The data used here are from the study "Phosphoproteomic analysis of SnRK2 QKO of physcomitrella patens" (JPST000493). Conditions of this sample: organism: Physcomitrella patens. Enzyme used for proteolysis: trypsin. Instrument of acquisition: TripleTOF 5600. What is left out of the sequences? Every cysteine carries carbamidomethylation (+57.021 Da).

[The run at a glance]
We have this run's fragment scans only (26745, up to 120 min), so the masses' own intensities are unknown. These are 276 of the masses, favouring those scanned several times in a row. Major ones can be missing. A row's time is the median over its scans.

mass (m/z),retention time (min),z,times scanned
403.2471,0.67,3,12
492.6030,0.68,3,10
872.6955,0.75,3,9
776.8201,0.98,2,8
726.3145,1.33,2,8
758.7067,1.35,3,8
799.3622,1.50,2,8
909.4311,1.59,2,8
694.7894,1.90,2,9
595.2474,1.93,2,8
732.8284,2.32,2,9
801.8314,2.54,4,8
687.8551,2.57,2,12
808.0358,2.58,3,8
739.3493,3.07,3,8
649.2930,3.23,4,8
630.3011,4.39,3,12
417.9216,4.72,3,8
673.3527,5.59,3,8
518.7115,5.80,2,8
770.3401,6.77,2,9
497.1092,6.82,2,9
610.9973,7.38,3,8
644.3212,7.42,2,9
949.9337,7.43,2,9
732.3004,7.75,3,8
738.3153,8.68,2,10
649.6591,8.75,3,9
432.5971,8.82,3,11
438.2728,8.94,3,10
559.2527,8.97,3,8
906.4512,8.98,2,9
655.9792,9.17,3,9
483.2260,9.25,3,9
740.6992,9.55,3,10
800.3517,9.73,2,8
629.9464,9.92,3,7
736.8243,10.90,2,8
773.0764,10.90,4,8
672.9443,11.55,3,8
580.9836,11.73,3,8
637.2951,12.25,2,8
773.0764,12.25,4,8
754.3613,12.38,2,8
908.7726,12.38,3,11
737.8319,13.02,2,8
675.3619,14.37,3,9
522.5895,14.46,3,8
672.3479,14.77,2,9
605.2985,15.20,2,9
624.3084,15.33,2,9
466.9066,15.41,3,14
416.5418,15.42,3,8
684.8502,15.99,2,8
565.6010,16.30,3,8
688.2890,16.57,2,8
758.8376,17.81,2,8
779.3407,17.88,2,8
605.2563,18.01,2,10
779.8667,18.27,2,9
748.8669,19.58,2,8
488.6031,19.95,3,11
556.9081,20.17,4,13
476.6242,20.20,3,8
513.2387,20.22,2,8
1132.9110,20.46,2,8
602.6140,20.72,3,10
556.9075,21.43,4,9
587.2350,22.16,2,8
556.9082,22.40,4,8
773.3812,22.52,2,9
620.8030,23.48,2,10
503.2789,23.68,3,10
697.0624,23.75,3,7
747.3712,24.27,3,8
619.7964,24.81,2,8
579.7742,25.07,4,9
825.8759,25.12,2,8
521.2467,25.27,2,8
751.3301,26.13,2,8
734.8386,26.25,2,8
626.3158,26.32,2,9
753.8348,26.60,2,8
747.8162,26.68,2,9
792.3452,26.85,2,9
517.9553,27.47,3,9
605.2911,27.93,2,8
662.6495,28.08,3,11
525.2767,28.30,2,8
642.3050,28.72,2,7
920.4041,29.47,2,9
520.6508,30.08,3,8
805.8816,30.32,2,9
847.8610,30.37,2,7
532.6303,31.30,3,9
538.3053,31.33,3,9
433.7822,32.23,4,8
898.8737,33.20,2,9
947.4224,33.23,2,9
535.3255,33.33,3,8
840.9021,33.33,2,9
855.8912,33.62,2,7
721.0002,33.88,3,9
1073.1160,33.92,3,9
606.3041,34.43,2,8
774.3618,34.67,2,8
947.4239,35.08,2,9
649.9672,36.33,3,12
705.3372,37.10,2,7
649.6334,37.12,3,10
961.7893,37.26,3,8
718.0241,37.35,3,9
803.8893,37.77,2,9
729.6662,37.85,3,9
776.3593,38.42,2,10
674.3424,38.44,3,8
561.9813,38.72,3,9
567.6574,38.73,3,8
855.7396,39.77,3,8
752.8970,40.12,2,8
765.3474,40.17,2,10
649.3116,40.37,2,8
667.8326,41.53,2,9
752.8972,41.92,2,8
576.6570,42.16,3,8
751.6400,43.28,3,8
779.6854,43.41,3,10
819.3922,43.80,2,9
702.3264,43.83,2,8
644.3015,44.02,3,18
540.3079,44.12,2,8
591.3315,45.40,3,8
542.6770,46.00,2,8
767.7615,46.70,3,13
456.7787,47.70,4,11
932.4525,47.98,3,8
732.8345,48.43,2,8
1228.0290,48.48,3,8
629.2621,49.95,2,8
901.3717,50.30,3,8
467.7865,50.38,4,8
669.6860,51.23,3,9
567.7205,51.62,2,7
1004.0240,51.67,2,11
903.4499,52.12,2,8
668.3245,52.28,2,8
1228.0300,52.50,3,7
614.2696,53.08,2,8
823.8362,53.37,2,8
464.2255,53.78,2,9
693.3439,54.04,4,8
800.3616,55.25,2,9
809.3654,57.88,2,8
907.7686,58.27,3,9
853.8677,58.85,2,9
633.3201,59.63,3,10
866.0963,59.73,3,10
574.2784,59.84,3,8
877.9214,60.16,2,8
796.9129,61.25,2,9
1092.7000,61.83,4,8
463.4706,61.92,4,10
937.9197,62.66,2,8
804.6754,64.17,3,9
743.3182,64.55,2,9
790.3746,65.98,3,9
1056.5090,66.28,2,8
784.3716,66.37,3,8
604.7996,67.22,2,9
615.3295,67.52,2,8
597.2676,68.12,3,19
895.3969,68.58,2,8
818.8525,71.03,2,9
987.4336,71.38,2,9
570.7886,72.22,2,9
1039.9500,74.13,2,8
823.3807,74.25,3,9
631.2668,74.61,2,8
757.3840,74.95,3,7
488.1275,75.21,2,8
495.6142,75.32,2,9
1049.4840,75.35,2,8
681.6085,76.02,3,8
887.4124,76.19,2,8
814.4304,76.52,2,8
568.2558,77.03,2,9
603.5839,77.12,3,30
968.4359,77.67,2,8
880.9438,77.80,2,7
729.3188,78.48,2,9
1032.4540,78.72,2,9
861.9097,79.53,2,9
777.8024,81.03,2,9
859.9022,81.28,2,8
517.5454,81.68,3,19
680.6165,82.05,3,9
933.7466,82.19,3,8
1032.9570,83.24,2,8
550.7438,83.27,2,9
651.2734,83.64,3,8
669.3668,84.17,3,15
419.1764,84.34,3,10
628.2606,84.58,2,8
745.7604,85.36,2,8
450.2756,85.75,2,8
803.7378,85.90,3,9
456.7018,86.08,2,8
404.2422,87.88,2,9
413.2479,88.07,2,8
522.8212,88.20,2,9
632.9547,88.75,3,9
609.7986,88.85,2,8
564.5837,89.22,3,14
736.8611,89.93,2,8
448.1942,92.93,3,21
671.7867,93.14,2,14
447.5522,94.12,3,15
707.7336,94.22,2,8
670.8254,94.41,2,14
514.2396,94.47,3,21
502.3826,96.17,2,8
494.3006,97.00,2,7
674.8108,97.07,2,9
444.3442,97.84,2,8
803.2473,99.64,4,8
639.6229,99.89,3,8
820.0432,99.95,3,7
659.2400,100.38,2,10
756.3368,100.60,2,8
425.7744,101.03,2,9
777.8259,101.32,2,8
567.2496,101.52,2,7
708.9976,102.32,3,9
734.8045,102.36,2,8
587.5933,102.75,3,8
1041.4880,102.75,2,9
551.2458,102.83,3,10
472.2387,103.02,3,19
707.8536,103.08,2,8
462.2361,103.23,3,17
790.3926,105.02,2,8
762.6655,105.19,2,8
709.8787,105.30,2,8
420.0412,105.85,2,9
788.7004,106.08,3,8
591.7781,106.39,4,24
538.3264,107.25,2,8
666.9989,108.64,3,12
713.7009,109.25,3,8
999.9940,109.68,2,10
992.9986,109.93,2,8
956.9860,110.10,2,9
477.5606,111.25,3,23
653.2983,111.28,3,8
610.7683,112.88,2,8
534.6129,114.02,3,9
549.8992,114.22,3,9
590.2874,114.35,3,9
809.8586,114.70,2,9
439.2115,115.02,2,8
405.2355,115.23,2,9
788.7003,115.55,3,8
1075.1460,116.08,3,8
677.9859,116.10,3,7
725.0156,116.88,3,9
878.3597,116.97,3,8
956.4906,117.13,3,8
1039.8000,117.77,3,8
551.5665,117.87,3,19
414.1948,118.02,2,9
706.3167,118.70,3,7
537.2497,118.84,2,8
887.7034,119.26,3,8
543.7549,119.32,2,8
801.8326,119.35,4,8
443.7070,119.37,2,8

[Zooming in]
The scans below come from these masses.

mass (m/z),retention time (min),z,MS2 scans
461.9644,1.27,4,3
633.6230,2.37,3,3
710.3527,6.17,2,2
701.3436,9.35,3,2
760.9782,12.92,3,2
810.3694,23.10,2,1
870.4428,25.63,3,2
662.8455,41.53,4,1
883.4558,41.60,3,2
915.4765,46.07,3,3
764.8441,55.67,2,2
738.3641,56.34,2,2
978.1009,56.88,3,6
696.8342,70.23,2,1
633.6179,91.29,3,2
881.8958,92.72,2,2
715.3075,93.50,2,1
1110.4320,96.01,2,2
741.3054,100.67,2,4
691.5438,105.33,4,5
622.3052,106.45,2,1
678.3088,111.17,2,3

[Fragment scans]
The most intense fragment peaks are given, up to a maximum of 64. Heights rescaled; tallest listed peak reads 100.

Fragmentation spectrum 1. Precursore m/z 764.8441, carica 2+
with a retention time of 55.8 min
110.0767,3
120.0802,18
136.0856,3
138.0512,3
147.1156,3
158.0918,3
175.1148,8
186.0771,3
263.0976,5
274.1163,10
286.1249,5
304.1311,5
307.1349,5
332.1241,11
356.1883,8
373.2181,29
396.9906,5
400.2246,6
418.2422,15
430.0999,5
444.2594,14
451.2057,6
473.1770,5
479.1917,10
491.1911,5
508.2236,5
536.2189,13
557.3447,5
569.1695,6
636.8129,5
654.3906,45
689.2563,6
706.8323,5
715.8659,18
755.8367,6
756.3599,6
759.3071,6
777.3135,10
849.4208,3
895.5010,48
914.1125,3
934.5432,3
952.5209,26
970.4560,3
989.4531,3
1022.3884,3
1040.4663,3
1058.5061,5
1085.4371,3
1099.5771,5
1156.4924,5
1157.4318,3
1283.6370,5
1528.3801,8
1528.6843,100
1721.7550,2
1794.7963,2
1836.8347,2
ID: FDS[+79.9663]FGPGSPLAPTR, confident
Fragment matches:
120.0802 F immonium
158.0918 y1-17
263.0976 b2
332.1241 b3-98
356.1883 y3-17
373.2181 y3
430.0999 b3
444.2594 y4
479.1917 b4-98
536.2189 b5-98
557.3447 y5
654.3906 y6
715.8659 prec-98(2+)
755.8367 prec-18(2+)
777.3135 b8-98
895.5010 y9
952.5209 y10
1058.5061 b11-98
1085.4371 b10
1099.5771 y11
1156.4924 b11
1283.6370 y13-98
1528.6843 prec

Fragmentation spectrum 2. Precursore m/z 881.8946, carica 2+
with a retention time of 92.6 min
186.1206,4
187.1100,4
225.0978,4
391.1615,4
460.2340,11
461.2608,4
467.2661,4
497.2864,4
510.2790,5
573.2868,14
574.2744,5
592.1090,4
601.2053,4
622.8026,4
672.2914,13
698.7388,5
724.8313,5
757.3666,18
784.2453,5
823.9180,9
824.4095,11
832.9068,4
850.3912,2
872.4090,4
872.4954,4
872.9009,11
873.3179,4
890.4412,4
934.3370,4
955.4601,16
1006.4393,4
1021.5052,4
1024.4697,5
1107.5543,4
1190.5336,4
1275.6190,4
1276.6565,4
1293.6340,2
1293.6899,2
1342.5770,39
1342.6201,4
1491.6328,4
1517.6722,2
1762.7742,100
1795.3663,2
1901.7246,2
ID: AGVSGPATS[+79.9663]PTPSPGM[+15.9949]PR, leaning; else AGVSGPAT[+79.9663]SPTPSPGM[+15.9949]PR, doubtful
These differ only in where the modification sits.
Fragment matches under the best match:
573.2868 y5
724.8313 y14(2+)
757.3666 y7
832.9068 prec-98(2+)
872.9009 prec-18(2+)
955.4601 y9
1006.4393 b11
1024.4697 y10-98
1190.5336 b13
1293.6340 y13-98
1491.6328 b16
1517.6722 y15-18

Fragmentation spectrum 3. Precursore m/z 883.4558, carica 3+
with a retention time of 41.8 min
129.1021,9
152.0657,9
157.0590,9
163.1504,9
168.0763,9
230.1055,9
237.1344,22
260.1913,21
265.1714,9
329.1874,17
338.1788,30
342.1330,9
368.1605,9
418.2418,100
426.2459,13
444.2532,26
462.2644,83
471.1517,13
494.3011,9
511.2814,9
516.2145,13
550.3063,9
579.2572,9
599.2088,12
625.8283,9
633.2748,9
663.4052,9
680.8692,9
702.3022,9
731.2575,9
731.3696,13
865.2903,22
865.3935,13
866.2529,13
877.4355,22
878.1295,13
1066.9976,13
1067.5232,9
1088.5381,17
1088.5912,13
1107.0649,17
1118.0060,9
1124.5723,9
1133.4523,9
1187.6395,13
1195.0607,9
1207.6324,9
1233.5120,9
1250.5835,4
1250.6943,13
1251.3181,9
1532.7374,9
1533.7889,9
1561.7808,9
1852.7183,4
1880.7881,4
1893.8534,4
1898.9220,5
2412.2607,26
ID: VHTVLISTQHDETVTNDQIAADLK, fairly confident
Fragment matches:
129.1021 y1-18
237.1344 b2
338.1788 b3
426.2459 b8(2+)
550.3063 b10-17(2+)
731.3696 b13(2+)
877.4355 prec-18(3+)
1088.5381 y10
1187.6395 y11
1532.7374 y14
1898.9220 y17
2412.2607 y22

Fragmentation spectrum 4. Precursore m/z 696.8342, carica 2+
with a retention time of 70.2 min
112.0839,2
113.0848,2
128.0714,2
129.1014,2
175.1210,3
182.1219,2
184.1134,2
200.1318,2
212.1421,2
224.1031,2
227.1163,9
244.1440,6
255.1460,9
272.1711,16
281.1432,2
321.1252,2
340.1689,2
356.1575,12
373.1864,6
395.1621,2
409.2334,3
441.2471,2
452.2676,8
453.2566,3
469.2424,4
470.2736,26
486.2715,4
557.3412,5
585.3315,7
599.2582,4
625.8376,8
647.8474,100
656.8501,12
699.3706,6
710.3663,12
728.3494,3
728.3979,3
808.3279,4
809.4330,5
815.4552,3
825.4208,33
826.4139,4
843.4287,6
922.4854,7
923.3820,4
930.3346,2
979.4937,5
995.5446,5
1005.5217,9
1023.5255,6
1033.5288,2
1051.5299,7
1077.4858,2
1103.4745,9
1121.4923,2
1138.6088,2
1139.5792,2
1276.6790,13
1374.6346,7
ID: SRELVGGGS[+79.9663]PTPR, fairly confident; else SRELVGGGSPT[+79.9663]PR, doubtful
These differ only in where the modification sits.
Fragment matches under the best match:
175.1210 y1
227.1163 b2-17
244.1440 b2
255.1460 y2-17
272.1711 y2
356.1575 b3-17
373.1864 b3
452.2676 y4-18
469.2424 b4-17
470.2736 y4
486.2715 b4
557.3412 a5
585.3315 b5
647.8474 prec-98(2+)
699.3706 b7
710.3663 y8-98
808.3279 y8
809.4330 y9-98
825.4208 b9-98
922.4854 b10-98
923.3820 b9
1023.5255 b11-98
1103.4745 b11-18
1121.4923 b11

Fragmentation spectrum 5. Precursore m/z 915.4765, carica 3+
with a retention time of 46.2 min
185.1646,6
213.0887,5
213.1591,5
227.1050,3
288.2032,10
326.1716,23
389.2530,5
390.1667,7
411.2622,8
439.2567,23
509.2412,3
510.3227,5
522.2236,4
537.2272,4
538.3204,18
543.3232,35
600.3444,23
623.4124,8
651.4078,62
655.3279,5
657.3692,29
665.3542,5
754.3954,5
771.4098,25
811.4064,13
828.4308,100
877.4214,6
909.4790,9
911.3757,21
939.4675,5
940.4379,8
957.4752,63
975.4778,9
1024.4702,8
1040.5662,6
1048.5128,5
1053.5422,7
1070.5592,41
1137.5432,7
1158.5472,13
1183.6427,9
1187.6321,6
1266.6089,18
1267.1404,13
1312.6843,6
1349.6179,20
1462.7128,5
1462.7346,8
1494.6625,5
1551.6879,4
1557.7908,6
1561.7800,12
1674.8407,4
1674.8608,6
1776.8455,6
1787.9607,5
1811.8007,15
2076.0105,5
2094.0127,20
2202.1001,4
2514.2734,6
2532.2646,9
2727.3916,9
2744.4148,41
ID: VLPDLLPEYFSSAEILEGNGGPGTLR, confident
Fragment matches:
185.1646 a2
213.0887 int. PD
213.1591 b2
288.2032 y2
326.1716 int. LPD
389.2530 y3
390.1667 int. PEY
439.2567 int. LPDL
538.3204 b5
543.3232 y5
600.3444 y6
623.4124 a6
651.4078 b6
657.3692 y7
665.3542 int. PDLLPE
771.4098 y8
811.4064 y9-17
828.4308 y9
909.4790 prec-18(3+)
939.4675 y10-18
957.4752 y10
1040.5662 b9
1070.5592 y11
1183.6427 y12
1187.6321 b10
1312.6843 y13
1557.7908 y16
1561.7800 b14
1674.8608 b15
1787.9607 b16
2076.0105 y20-18
2094.0127 y20
2202.1001 b21
2532.2646 y24
2744.4148 prec

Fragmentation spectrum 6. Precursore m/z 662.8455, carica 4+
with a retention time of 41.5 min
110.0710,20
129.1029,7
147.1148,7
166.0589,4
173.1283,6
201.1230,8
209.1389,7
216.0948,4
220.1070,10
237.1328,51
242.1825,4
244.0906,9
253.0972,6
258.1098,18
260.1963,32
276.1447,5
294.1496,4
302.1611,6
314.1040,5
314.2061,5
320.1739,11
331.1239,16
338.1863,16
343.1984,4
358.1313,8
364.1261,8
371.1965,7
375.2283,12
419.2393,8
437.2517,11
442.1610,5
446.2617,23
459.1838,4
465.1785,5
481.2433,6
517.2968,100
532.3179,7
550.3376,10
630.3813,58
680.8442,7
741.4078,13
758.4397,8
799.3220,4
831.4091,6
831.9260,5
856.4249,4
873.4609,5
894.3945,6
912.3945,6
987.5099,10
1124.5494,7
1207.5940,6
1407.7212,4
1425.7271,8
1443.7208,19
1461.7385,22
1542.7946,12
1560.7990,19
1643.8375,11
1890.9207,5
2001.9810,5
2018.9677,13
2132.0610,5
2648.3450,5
ID: VHTVLISTQHDETVTNDQIAADLK, confident
Fragment matches:
110.0710 H immonium
129.1029 y1-18
147.1148 y1
173.1283 int. TV-28
201.1230 int. TV
209.1389 a2
237.1328 b2
244.0906 int. DQ
258.1098 int. AAD
260.1963 y2
314.2061 int. TVL
320.1739 b3-18
331.1239 int. TND
338.1863 b3
375.2283 y3
419.2393 b4-18
437.2517 b4
446.2617 y4
459.1838 int. TNDQ
517.2968 y5
532.3179 b5-18
550.3376 b5
630.3813 y6
680.8442 b12(2+)
741.4078 y7-17
758.4397 y7
873.4609 y8
987.5099 y9
1443.7208 b13-18
1461.7385 b13
1542.7946 b14-18
1560.7990 b14
1643.8375 b15-18
1890.9207 b17
2001.9810 b18-17
2018.9677 b18
2132.0610 b19
2648.3450 prec

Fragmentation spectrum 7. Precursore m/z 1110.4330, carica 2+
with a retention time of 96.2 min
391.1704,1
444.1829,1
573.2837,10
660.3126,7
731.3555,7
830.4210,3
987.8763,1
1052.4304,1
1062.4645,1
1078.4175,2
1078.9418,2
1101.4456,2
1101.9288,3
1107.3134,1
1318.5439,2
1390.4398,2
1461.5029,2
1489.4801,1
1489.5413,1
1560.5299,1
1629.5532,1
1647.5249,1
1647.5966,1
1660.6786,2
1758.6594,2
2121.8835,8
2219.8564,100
ID: M[+15.9949]VGSAGS[+79.9663]ESDDEEVASPEAEK, tentative; else M[+15.9949]VGSAGSES[+79.9663]DDEEVASPEAEK, doubtful
These differ only in where the modification sits.
Fragment matches under the best match:
391.1704 b4
444.1829 b5-18
573.2837 y5
660.3126 y6
731.3555 y7
830.4210 y8
1101.4456 prec-18(2+)
1101.9288 prec-17(2+)
1318.5439 y12
1390.4398 b13
1461.5029 a14
1489.4801 b14
1560.5299 b15
1629.5532 b16-18
1647.5966 b16
1660.6786 y16-98
1758.6594 y16

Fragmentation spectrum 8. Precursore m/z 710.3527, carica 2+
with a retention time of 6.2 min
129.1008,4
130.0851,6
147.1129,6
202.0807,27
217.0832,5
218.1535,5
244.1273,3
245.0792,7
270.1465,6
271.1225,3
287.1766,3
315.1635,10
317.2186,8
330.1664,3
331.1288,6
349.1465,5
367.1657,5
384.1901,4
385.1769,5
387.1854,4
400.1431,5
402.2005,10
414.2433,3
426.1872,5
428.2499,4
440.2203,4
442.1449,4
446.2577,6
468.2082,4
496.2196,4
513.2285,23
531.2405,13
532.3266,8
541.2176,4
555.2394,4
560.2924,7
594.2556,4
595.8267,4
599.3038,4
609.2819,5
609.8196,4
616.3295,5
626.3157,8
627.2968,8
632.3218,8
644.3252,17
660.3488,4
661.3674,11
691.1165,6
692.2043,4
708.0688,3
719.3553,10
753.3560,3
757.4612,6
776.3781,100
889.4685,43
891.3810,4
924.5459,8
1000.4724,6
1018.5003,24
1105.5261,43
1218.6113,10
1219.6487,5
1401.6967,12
ID: SNLSELGSADEVAK, confident
Fragment matches:
129.1008 y1-18
130.0851 y1-17
147.1129 y1
202.0807 b2
217.0832 int. SE
218.1535 y2
287.1766 a3
315.1635 b3
317.2186 y3
330.1664 int. LSE
384.1901 b4-18
385.1769 b4-17
387.1854 int. SELG
402.2005 b4
428.2499 y4-18
446.2577 y4
513.2285 b5-18
531.2405 b5
609.8196 y12(2+)
616.3295 a6
626.3157 b6-18
627.2968 b6-17
632.3218 y6
644.3252 b6
719.3553 y7
776.3781 y8
889.4685 y9
1018.5003 y10
1105.5261 y11
1218.6113 y12

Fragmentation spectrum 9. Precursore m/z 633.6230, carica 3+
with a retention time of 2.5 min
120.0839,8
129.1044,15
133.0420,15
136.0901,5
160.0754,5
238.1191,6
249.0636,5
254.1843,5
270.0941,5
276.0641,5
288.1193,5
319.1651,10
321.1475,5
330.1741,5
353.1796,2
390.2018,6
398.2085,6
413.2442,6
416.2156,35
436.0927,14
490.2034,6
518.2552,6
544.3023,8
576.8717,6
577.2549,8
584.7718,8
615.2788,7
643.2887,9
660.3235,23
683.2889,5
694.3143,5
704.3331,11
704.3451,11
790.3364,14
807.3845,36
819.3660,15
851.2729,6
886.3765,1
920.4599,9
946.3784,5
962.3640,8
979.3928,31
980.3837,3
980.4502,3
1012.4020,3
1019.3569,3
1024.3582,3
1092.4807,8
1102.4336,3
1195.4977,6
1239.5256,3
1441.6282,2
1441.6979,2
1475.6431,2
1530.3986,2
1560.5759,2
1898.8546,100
ID: KGICSNFLCDCKPGDK, confident
Fragment matches:
133.0420 C(cam) immonium
276.0641 int. CD
319.1651 y3
398.2085 y4-18
416.2156 y4
436.0927 int. CDC
490.2034 y8(2+)
544.3023 y5
643.2887 b6-17
660.3235 b6
704.3451 y6
807.3845 b7
819.3660 y7
920.4599 b8
962.3640 y8-17
979.3928 y8
1092.4807 y9
1239.5256 y10
1898.8546 prec

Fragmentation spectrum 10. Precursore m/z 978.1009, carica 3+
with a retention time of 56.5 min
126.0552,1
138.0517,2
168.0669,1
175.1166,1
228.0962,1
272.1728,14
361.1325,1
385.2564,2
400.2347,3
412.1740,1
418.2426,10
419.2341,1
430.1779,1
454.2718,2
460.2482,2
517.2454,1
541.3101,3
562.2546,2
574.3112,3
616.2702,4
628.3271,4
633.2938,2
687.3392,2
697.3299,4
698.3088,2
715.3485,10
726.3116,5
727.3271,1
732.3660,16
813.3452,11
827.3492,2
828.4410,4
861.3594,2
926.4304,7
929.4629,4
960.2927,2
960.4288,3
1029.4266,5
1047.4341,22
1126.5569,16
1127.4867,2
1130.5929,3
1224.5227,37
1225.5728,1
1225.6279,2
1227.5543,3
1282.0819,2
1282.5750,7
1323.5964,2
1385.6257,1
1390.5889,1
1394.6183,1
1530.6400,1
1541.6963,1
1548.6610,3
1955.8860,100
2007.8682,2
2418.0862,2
ID: VGAGDGPSGEGYPSSASASASDVLSSSS[+79.9663]LPR, leaning; else VGAGDGPSGEGYPSSASASASDVLSSS[+79.9663]SLPR, doubtful; else VGAGDGPSGEGYPSSASASASDVLSS[+79.9663]SSLPR, doubtful
These differ only in where the modification sits.
Fragment matches under the best match:
175.1166 y1
272.1728 y2
361.1325 int. SASD
385.2564 y3
454.2718 y4-98
541.3101 y5-98
562.2546 y10-17(2+)
698.3088 b9
726.3116 y6
813.3452 y7
827.3492 b10
926.4304 y8
1029.4266 b12-18
1047.4341 b12
1227.5543 y11
1385.6257 y13

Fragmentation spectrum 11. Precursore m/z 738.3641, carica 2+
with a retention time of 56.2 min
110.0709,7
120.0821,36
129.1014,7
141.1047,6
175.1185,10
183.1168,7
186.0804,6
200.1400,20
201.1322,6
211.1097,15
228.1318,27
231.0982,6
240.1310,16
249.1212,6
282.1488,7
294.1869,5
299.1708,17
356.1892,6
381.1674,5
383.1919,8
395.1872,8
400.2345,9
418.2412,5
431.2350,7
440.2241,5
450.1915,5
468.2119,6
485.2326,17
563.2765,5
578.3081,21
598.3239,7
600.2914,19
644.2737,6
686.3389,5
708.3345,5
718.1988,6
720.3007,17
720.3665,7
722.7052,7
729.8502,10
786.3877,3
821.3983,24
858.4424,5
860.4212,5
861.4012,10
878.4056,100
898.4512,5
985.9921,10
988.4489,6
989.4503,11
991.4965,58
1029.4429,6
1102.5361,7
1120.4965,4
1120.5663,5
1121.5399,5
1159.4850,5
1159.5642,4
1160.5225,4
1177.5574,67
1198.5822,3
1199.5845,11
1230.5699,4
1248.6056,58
ID: NLAGEIGNEFQQR, confident
Fragment matches:
120.0821 F immonium
175.1185 y1
200.1400 a2
211.1097 b2-17
228.1318 b2
282.1488 b3-17
299.1708 b3
356.1892 b4
431.2350 y3
468.2119 b5-17
485.2326 b5
578.3081 y4
598.3239 b6
729.8502 prec-17(2+)
821.3983 y6
861.4012 y7-17
878.4056 y7
991.4965 y8
1102.5361 y9-18
1159.5642 y10-18
1160.5225 y10-17
1177.5574 y10
1230.5699 y11-18
1248.6056 y11

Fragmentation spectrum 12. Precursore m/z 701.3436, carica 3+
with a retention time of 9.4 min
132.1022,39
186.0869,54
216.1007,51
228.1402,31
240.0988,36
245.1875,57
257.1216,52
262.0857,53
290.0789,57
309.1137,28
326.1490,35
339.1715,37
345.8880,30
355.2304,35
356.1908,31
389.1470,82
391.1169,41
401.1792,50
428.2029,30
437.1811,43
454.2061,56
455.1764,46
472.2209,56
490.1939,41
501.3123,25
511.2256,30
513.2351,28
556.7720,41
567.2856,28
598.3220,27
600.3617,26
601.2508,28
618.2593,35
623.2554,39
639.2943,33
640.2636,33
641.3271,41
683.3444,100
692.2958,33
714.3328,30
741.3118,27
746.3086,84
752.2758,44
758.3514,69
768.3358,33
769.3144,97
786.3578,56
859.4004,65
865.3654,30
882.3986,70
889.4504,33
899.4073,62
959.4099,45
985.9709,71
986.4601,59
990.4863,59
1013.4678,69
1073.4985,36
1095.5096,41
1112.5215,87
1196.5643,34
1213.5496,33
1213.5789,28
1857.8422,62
ID: GQNTAGQEINVTCEVQQLL, confident
Fragment matches:
132.1022 y1
186.0869 b2
245.1875 y2
356.1908 int. VQQ
389.1470 int. CEV
401.1792 b4
454.2061 b5-18
472.2209 b5
490.1939 int. VTCE
501.3123 y4
511.2256 b6-18
600.3617 y5
639.2943 b7-18
640.2636 b7-17
768.3358 b8-18
769.3144 b8-17
882.3986 b9-17
889.4504 y7
899.4073 b9
990.4863 y8
1013.4678 b10
1095.5096 b11-17
1112.5215 b11
1196.5643 b12-17
1213.5789 b12
1857.8422 b17

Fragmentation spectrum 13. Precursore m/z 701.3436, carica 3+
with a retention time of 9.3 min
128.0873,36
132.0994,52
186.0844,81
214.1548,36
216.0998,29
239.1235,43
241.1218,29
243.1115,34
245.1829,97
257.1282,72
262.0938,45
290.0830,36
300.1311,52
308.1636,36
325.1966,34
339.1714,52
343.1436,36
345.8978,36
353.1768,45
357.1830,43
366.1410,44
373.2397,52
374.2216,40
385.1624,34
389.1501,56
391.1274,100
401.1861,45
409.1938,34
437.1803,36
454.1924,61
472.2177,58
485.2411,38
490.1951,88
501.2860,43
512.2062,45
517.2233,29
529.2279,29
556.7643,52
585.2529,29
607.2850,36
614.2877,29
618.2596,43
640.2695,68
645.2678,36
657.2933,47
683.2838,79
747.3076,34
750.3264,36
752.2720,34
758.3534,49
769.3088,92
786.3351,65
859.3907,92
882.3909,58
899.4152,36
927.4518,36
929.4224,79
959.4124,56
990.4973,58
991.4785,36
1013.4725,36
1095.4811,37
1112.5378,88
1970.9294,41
The same precursor as scan 12 and at about the same time. Shared peaks include scan 12's b2, b5, b9, b10, b11, y1, y2 and y8.
ID: GQNTAGQEINVTCEVQQLL, confident
Fragment matches:
132.0994 y1
186.0844 b2
245.1829 y2
300.1311 b3
373.2397 y3
389.1501 int. CEV
391.1274 int. TCE
472.2177 b5
490.1951 int. VTCE
512.2062 b6-17
529.2279 b6
640.2695 b7-17
657.2933 b7
769.3088 b8-17
786.3351 b8
882.3909 b9-17
899.4152 b9
990.4973 y8
1013.4725 b10
1112.5378 b11
1970.9294 b18

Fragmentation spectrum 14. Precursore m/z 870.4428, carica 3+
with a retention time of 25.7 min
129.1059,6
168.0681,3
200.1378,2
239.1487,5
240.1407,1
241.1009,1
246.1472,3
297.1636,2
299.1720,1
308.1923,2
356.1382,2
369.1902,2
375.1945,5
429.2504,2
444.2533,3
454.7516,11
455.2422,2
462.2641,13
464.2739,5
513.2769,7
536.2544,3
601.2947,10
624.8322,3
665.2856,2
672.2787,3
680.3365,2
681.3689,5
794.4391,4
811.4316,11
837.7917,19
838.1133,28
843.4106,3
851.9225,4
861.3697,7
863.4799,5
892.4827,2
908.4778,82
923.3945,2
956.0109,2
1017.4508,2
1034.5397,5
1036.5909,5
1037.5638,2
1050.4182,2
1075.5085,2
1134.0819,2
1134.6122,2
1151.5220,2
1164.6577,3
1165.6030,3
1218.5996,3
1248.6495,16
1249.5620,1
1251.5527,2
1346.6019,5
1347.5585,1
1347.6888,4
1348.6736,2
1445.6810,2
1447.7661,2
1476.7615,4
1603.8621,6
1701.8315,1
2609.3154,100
ID: VEQRPALS[+79.9663]GNVDVQKPPLPEEAR, confident
Fragment matches:
375.1945 y3
454.7516 y8(2+)
513.2769 b4
601.2947 y5
624.8322 b12-98(2+)
665.2856 b12-17(2+)
681.3689 b6
794.4391 b7
811.4316 y7
837.7917 prec-98(3+)
863.4799 b8-98
908.4778 y8
956.0109 b18-98(2+)
1034.5397 b10-98
1036.5909 y9
1164.6577 y10
1248.6495 b12-98
1346.6019 b12
1347.6888 b13-98
1445.6810 b13
1603.8621 b15-98
1701.8315 b15
2609.3154 prec

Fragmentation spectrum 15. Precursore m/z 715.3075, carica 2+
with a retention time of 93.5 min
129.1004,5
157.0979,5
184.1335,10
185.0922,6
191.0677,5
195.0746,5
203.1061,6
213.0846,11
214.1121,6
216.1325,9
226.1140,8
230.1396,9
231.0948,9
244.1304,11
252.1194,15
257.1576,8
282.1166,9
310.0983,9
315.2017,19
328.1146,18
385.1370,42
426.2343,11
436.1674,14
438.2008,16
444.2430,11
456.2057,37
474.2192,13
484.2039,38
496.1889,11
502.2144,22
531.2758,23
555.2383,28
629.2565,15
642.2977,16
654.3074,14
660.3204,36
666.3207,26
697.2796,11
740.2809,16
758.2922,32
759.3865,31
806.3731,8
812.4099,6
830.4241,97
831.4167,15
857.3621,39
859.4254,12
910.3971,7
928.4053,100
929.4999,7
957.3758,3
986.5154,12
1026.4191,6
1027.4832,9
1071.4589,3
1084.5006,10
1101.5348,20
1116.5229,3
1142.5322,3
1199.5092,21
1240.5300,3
ID: ETDGVAVESEVS[+79.9663]K, confident
Fragment matches:
157.0979 int. GV
203.1061 a2
213.0846 b2-18
216.1325 y2-98
231.0948 b2
315.2017 y3-98
328.1146 b3-18
385.1370 b4-18
444.2430 y4-98
474.2192 a5
484.2039 b5-18
502.2144 b5
531.2758 y5-98
555.2383 b6-18
629.2565 y5
654.3074 b7-18
660.3204 y6-98
666.3207 prec-98(2+)
740.2809 y6-18
758.2922 y6
759.3865 y7-98
830.4241 y8-98
857.3621 y7
910.3971 y8-18
928.4053 y8
929.4999 y9-98
986.5154 y10-98
1027.4832 y9
1084.5006 y10
1101.5348 y11-98
1116.5229 b11
1199.5092 y11

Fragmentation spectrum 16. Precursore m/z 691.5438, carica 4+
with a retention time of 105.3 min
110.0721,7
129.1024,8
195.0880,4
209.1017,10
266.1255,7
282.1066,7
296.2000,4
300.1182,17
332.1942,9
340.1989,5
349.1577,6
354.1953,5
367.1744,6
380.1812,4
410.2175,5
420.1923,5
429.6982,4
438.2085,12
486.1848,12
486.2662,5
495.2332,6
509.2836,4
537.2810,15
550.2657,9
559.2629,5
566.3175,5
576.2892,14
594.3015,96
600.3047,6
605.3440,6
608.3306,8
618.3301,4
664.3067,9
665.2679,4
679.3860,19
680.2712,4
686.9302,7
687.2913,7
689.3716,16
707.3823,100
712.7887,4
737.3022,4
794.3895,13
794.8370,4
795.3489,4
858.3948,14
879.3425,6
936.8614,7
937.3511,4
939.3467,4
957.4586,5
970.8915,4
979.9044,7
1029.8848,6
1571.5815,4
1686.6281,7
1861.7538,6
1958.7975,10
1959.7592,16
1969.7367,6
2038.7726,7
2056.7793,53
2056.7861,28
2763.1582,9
ID: AHGTAVGLPSDADM[+15.9949]GNS[+79.9663]EVGHNAM[+15.9949]GAGK, confident
Fragment matches:
110.0721 H immonium
129.1024 y1-18
195.0880 int. HG
209.1017 b2
266.1255 b3
282.1066 int. PSD-18
300.1182 int. PSD
332.1942 y4
349.1577 b4-18
354.1953 b8(2+)
367.1744 b4
410.2175 a5
420.1923 b5-18
429.6982 y9(2+)
438.2085 b5
486.1848 int. PSDAD
486.2662 y6-64
509.2836 a6
537.2810 b6
550.2657 y6
576.2892 b7-18
594.3015 b7
664.3067 y7
679.3860 a8
687.2913 prec-17(4+)
689.3716 b8-18
707.3823 b8
712.7887 y14(2+)
737.3022 y15-98(2+)
794.3895 y9-64
794.8370 y16-98(2+)
858.3948 y9
879.3425 y17(2+)
936.8614 y18(2+)
957.4586 y10
979.9044 y20-98(2+)
1571.5815 y15
1686.6281 y16
1861.7538 y19-98
1958.7975 y20-98
1959.7592 y19
2038.7726 y20-18
2056.7793 y20
2763.1582 prec

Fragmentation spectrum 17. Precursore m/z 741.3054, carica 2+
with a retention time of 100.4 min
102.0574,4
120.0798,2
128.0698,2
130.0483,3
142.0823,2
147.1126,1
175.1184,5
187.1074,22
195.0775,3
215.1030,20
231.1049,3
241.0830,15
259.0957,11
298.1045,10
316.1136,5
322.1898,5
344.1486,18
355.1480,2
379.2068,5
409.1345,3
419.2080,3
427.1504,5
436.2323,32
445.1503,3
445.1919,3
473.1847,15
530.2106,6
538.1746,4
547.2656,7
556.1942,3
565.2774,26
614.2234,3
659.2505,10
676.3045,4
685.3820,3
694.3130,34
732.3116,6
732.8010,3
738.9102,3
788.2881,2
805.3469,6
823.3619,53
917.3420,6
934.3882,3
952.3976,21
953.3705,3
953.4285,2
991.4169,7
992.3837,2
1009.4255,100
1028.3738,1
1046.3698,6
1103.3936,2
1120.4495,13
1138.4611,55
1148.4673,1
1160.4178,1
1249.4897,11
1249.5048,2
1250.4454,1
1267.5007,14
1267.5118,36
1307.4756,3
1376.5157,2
ID: DVEEGEEEEGGFR, confident
Fragment matches:
120.0798 F immonium
175.1184 y1
187.1074 a2
215.1030 b2
298.1045 int. EEG-18
316.1136 int. EEG
322.1898 y2
344.1486 b3
379.2068 y3
419.2080 y4-17
436.2323 y4
445.1919 a4
473.1847 b4
530.2106 b5
547.2656 y5-18
565.2774 y5
659.2505 b6
676.3045 y6-18
694.3130 y6
732.3116 prec-18(2+)
732.8010 prec-17(2+)
788.2881 b7
805.3469 y7-18
823.3619 y7
917.3420 b8
934.3882 y8-18
952.3976 y8
991.4169 y9-18
992.3837 y9-17
1009.4255 y9
1028.3738 b9-18
1046.3698 b9
1103.3936 b10
1120.4495 y10-18
1138.4611 y10
1160.4178 b11
1249.4897 y11-18
1267.5118 y11
1307.4756 b12

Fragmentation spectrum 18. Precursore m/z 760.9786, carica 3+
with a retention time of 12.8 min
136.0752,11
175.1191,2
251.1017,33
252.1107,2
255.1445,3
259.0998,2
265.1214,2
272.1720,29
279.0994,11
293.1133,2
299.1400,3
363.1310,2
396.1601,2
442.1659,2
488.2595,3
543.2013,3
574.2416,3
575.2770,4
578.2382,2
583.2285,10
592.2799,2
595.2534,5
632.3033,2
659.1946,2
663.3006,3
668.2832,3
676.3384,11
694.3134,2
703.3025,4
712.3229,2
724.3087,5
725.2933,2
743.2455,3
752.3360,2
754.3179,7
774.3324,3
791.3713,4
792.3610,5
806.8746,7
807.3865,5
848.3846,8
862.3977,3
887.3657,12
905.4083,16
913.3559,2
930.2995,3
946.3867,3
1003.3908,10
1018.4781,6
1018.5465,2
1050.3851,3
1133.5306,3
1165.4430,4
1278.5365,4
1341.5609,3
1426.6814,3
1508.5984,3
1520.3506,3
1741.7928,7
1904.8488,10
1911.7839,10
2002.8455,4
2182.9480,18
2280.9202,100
ID: DYYEGERHDIGGDTSFS[+79.9663]PR, fairly confident
Fragment matches:
136.0752 Y immonium
175.1191 y1
251.1017 a2
255.1445 y2-17
272.1720 y2
279.0994 b2
293.1133 int. YE
442.1659 b3
488.2595 y4-98
583.2285 b9(2+)
668.2832 b11(2+)
676.3384 y6-98
754.3179 b13(2+)
774.3324 y6
791.3713 y7-98
806.8746 y15-98(2+)
848.3846 y8-98
905.4083 y9-98
913.3559 b7
1003.3908 y9
1018.4781 y10-98
1133.5306 y11-98
1165.4430 b9
1278.5365 b10
1426.6814 y13-98
1741.7928 y16-98
1904.8488 y17-98
1911.7839 b17-98
2002.8455 y17
2280.9202 prec

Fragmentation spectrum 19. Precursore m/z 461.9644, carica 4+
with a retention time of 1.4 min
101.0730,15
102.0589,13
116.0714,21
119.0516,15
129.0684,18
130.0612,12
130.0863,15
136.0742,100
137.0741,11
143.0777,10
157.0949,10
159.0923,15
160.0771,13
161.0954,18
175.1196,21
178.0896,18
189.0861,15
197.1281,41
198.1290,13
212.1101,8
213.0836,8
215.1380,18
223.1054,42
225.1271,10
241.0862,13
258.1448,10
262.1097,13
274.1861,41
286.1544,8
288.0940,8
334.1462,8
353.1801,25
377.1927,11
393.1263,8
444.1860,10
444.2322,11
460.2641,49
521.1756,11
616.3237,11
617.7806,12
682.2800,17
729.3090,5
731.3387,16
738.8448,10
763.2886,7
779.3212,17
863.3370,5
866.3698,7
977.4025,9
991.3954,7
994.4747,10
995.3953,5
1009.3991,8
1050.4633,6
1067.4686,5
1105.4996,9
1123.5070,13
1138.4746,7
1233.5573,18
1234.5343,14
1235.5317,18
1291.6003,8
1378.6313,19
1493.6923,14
ID: QAAS[+79.9663]MPPKPVM[+15.9949]RS[+79.9663]LR, doubtful; else QAAS[+79.9663]M[+15.9949]PPKPVMRS[+79.9663]LR, doubtful
These differ only in where the modification sits.
Fragment matches under the best match:
175.1196 y1
617.7806 b11(2+)
763.2886 b7
779.3212 b13(2+)
1234.5343 b11
1235.5317 b11 isotope

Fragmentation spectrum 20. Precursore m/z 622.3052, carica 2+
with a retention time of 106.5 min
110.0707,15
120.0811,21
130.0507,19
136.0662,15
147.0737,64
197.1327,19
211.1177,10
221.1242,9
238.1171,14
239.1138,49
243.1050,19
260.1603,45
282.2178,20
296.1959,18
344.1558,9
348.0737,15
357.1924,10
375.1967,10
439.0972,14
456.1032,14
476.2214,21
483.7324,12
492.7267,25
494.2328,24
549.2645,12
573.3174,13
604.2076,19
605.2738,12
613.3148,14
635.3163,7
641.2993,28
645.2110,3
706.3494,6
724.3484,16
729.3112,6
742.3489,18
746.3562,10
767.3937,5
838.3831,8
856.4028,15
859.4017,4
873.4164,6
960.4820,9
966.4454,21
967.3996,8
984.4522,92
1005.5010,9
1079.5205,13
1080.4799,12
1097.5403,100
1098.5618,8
ID: HTPGTFTNQLQ, confident
Fragment matches:
110.0707 H immonium
120.0811 F immonium
130.0507 y1-17
147.0737 y1
211.1177 a2
239.1138 b2
260.1603 y2
344.1558 int. TNQ
476.2214 b5-18
483.7324 b9-18(2+)
492.7267 b9(2+)
494.2328 b5
549.2645 b10(2+)
641.2993 b6
724.3484 b7-18
742.3489 b7
838.3831 b8-18
856.4028 b8
966.4454 b9-18
984.4522 b9
1005.5010 y9
1079.5205 b10-18
1097.5403 b10

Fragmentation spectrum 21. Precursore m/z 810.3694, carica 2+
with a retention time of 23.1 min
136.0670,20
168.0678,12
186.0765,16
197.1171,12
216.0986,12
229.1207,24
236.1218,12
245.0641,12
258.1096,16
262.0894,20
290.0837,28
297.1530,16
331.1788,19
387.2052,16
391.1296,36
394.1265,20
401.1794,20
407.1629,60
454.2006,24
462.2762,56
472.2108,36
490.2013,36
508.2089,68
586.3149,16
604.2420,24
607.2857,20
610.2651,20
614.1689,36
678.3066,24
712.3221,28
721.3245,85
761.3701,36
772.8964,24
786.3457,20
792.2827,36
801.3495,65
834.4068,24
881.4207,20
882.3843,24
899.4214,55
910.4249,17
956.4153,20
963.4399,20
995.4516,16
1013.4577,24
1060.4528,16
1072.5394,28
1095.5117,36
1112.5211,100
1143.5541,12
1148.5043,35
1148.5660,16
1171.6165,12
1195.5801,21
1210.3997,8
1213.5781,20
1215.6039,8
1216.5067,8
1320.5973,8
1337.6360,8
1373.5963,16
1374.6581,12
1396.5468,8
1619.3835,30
Against scan 12, this peptide measures about 482.28 Da lighter. The peaks in common include that scan's b4, b5, b9, b10, b11 and b12. Moved by the same mass: scan 12's y7 to 407.1629 (y3 here), y8 to 508.2089 (y4 here).
ID: GQNTAGQEINVTCEV, confident
Fragment matches:
216.0986 int. NT
229.1207 y2-18
258.1096 int. QE
391.1296 int. TCE
401.1794 b4
407.1629 y3
454.2006 b5-18
472.2108 b5
490.2013 y4-18
508.2089 y4
607.2857 y5
721.3245 y6
786.3457 b8
801.3495 prec-18(2+)
834.4068 y7
881.4207 b9-18
882.3843 b9-17
899.4214 b9
963.4399 y8
995.4516 b10-18
1013.4577 b10
1095.5117 b11-17
1112.5211 b11
1148.5043 y10
1195.5801 b12-18
1213.5781 b12
1320.5973 y12
1373.5963 b13

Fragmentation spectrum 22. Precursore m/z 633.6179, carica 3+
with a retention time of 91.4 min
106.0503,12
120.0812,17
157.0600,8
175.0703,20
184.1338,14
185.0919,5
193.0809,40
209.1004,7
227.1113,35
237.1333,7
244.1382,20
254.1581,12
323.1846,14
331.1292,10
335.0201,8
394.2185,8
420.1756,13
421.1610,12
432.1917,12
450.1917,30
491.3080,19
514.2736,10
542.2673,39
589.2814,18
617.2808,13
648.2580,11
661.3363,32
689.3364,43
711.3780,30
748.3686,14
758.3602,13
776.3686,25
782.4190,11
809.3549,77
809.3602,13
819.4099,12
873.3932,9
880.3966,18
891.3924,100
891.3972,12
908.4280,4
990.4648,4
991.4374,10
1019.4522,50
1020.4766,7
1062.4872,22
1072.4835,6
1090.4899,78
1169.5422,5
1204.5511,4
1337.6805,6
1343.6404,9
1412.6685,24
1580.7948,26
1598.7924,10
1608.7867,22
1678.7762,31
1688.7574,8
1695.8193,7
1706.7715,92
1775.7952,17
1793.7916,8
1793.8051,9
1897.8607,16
ID: SRPSGGFSDQAPRS[+79.9663]PVSS, confident
Fragment matches:
106.0503 y1
120.0812 F immonium
175.0703 y2-18
185.0919 int. PS
193.0809 y2
227.1113 b2-17
244.1382 b2
323.1846 b3-18
421.1610 int. PRS[+79.9663]
432.1917 y8-17(2+)
514.2736 a6
542.2673 b6
617.2808 int. PRS[+79.9663]PV
661.3363 a7
689.3364 b7
711.3780 y7-98
748.3686 a8
758.3602 b8-18
776.3686 b8
782.4190 y8-98
809.3549 y7
873.3932 b9-18
880.3966 y8
891.3972 b9
991.4374 y9-17
1019.4522 b10
1072.4835 b11-18
1090.4899 b11
1169.5422 b12-18
1343.6404 b13
1412.6685 b14-98
1608.7867 b16-98
1678.7762 a16
1688.7574 b16-18
1695.8193 b17-98
1706.7715 b16
1775.7952 b17-18
1793.7916 b17

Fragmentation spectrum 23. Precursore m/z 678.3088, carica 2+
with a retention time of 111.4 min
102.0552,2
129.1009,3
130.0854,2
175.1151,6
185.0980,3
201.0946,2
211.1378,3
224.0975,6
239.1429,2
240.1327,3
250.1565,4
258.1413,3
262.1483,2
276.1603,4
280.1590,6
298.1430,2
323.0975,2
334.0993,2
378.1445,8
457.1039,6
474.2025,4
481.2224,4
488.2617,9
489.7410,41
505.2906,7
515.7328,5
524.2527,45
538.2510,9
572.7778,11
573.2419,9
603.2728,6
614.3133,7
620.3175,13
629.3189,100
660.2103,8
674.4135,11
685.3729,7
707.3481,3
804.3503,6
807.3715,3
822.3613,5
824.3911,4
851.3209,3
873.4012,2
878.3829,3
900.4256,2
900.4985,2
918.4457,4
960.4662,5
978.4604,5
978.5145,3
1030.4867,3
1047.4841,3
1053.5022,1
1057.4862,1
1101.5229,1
ID: IPS[+79.9663]PGGFDSSRR, confident
Fragment matches:
378.1445 b3
474.2025 int. PGGFD
481.2224 y9-17(2+)
488.2617 y4-17
489.7410 y9(2+)
505.2906 y4
524.2527 y10-98(2+)
572.7778 y11-98(2+)
573.2419 y10(2+)
603.2728 y5-17
620.3175 y5
629.3189 prec-98(2+)
807.3715 y7-17
824.3911 y7
851.3209 b8
960.4662 y9-18
978.4604 y9
1047.4841 y10-98

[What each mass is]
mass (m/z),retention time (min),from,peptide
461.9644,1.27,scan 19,QAAS[+79.9663]MPPKPVM[+15.9949]RS[+79.9663]LR (only a guess)
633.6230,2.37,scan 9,KGICSNFLCDCKPGDK
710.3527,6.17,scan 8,SNLSELGSADEVAK
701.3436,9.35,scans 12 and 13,GQNTAGQEINVTCEVQQLL
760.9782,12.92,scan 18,DYYEGERHDIGGDTSFS[+79.9663]PR
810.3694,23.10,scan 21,GQNTAGQEINVTCEV
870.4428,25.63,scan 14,VEQRPALS[+79.9663]GNVDVQKPPLPEEAR
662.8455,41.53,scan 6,VHTVLISTQHDETVTNDQIAADLK
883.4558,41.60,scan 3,VHTVLISTQHDETVTNDQIAADLK
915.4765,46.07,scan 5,VLPDLLPEYFSSAEILEGNGGPGTLR
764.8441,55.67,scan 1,FDS[+79.9663]FGPGSPLAPTR
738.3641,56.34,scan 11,NLAGEIGNEFQQR
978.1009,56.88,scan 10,VGAGDGPSGEGYPSSASASASDVLSSSS[+79.9663]LPR (site uncertain)
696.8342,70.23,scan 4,SRELVGGGS[+79.9663]PTPR (site uncertain)
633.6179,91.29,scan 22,SRPSGGFSDQAPRS[+79.9663]PVSS
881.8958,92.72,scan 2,AGVSGPATS[+79.9663]PTPSPGM[+15.9949]PR (site uncertain)
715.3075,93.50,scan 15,ETDGVAVESEVS[+79.9663]K
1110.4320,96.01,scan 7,M[+15.9949]VGSAGS[+79.9663]ESDDEEVASPEAEK (site uncertain)
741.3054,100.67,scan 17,DVEEGEEEEGGFR
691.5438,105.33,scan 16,AHGTAVGLPSDADM[+15.9949]GNS[+79.9663]EVGHNAM[+15.9949]GAGK
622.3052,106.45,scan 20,HTPGTFTNQLQ
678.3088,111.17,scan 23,IPS[+79.9663]PGGFDSSRR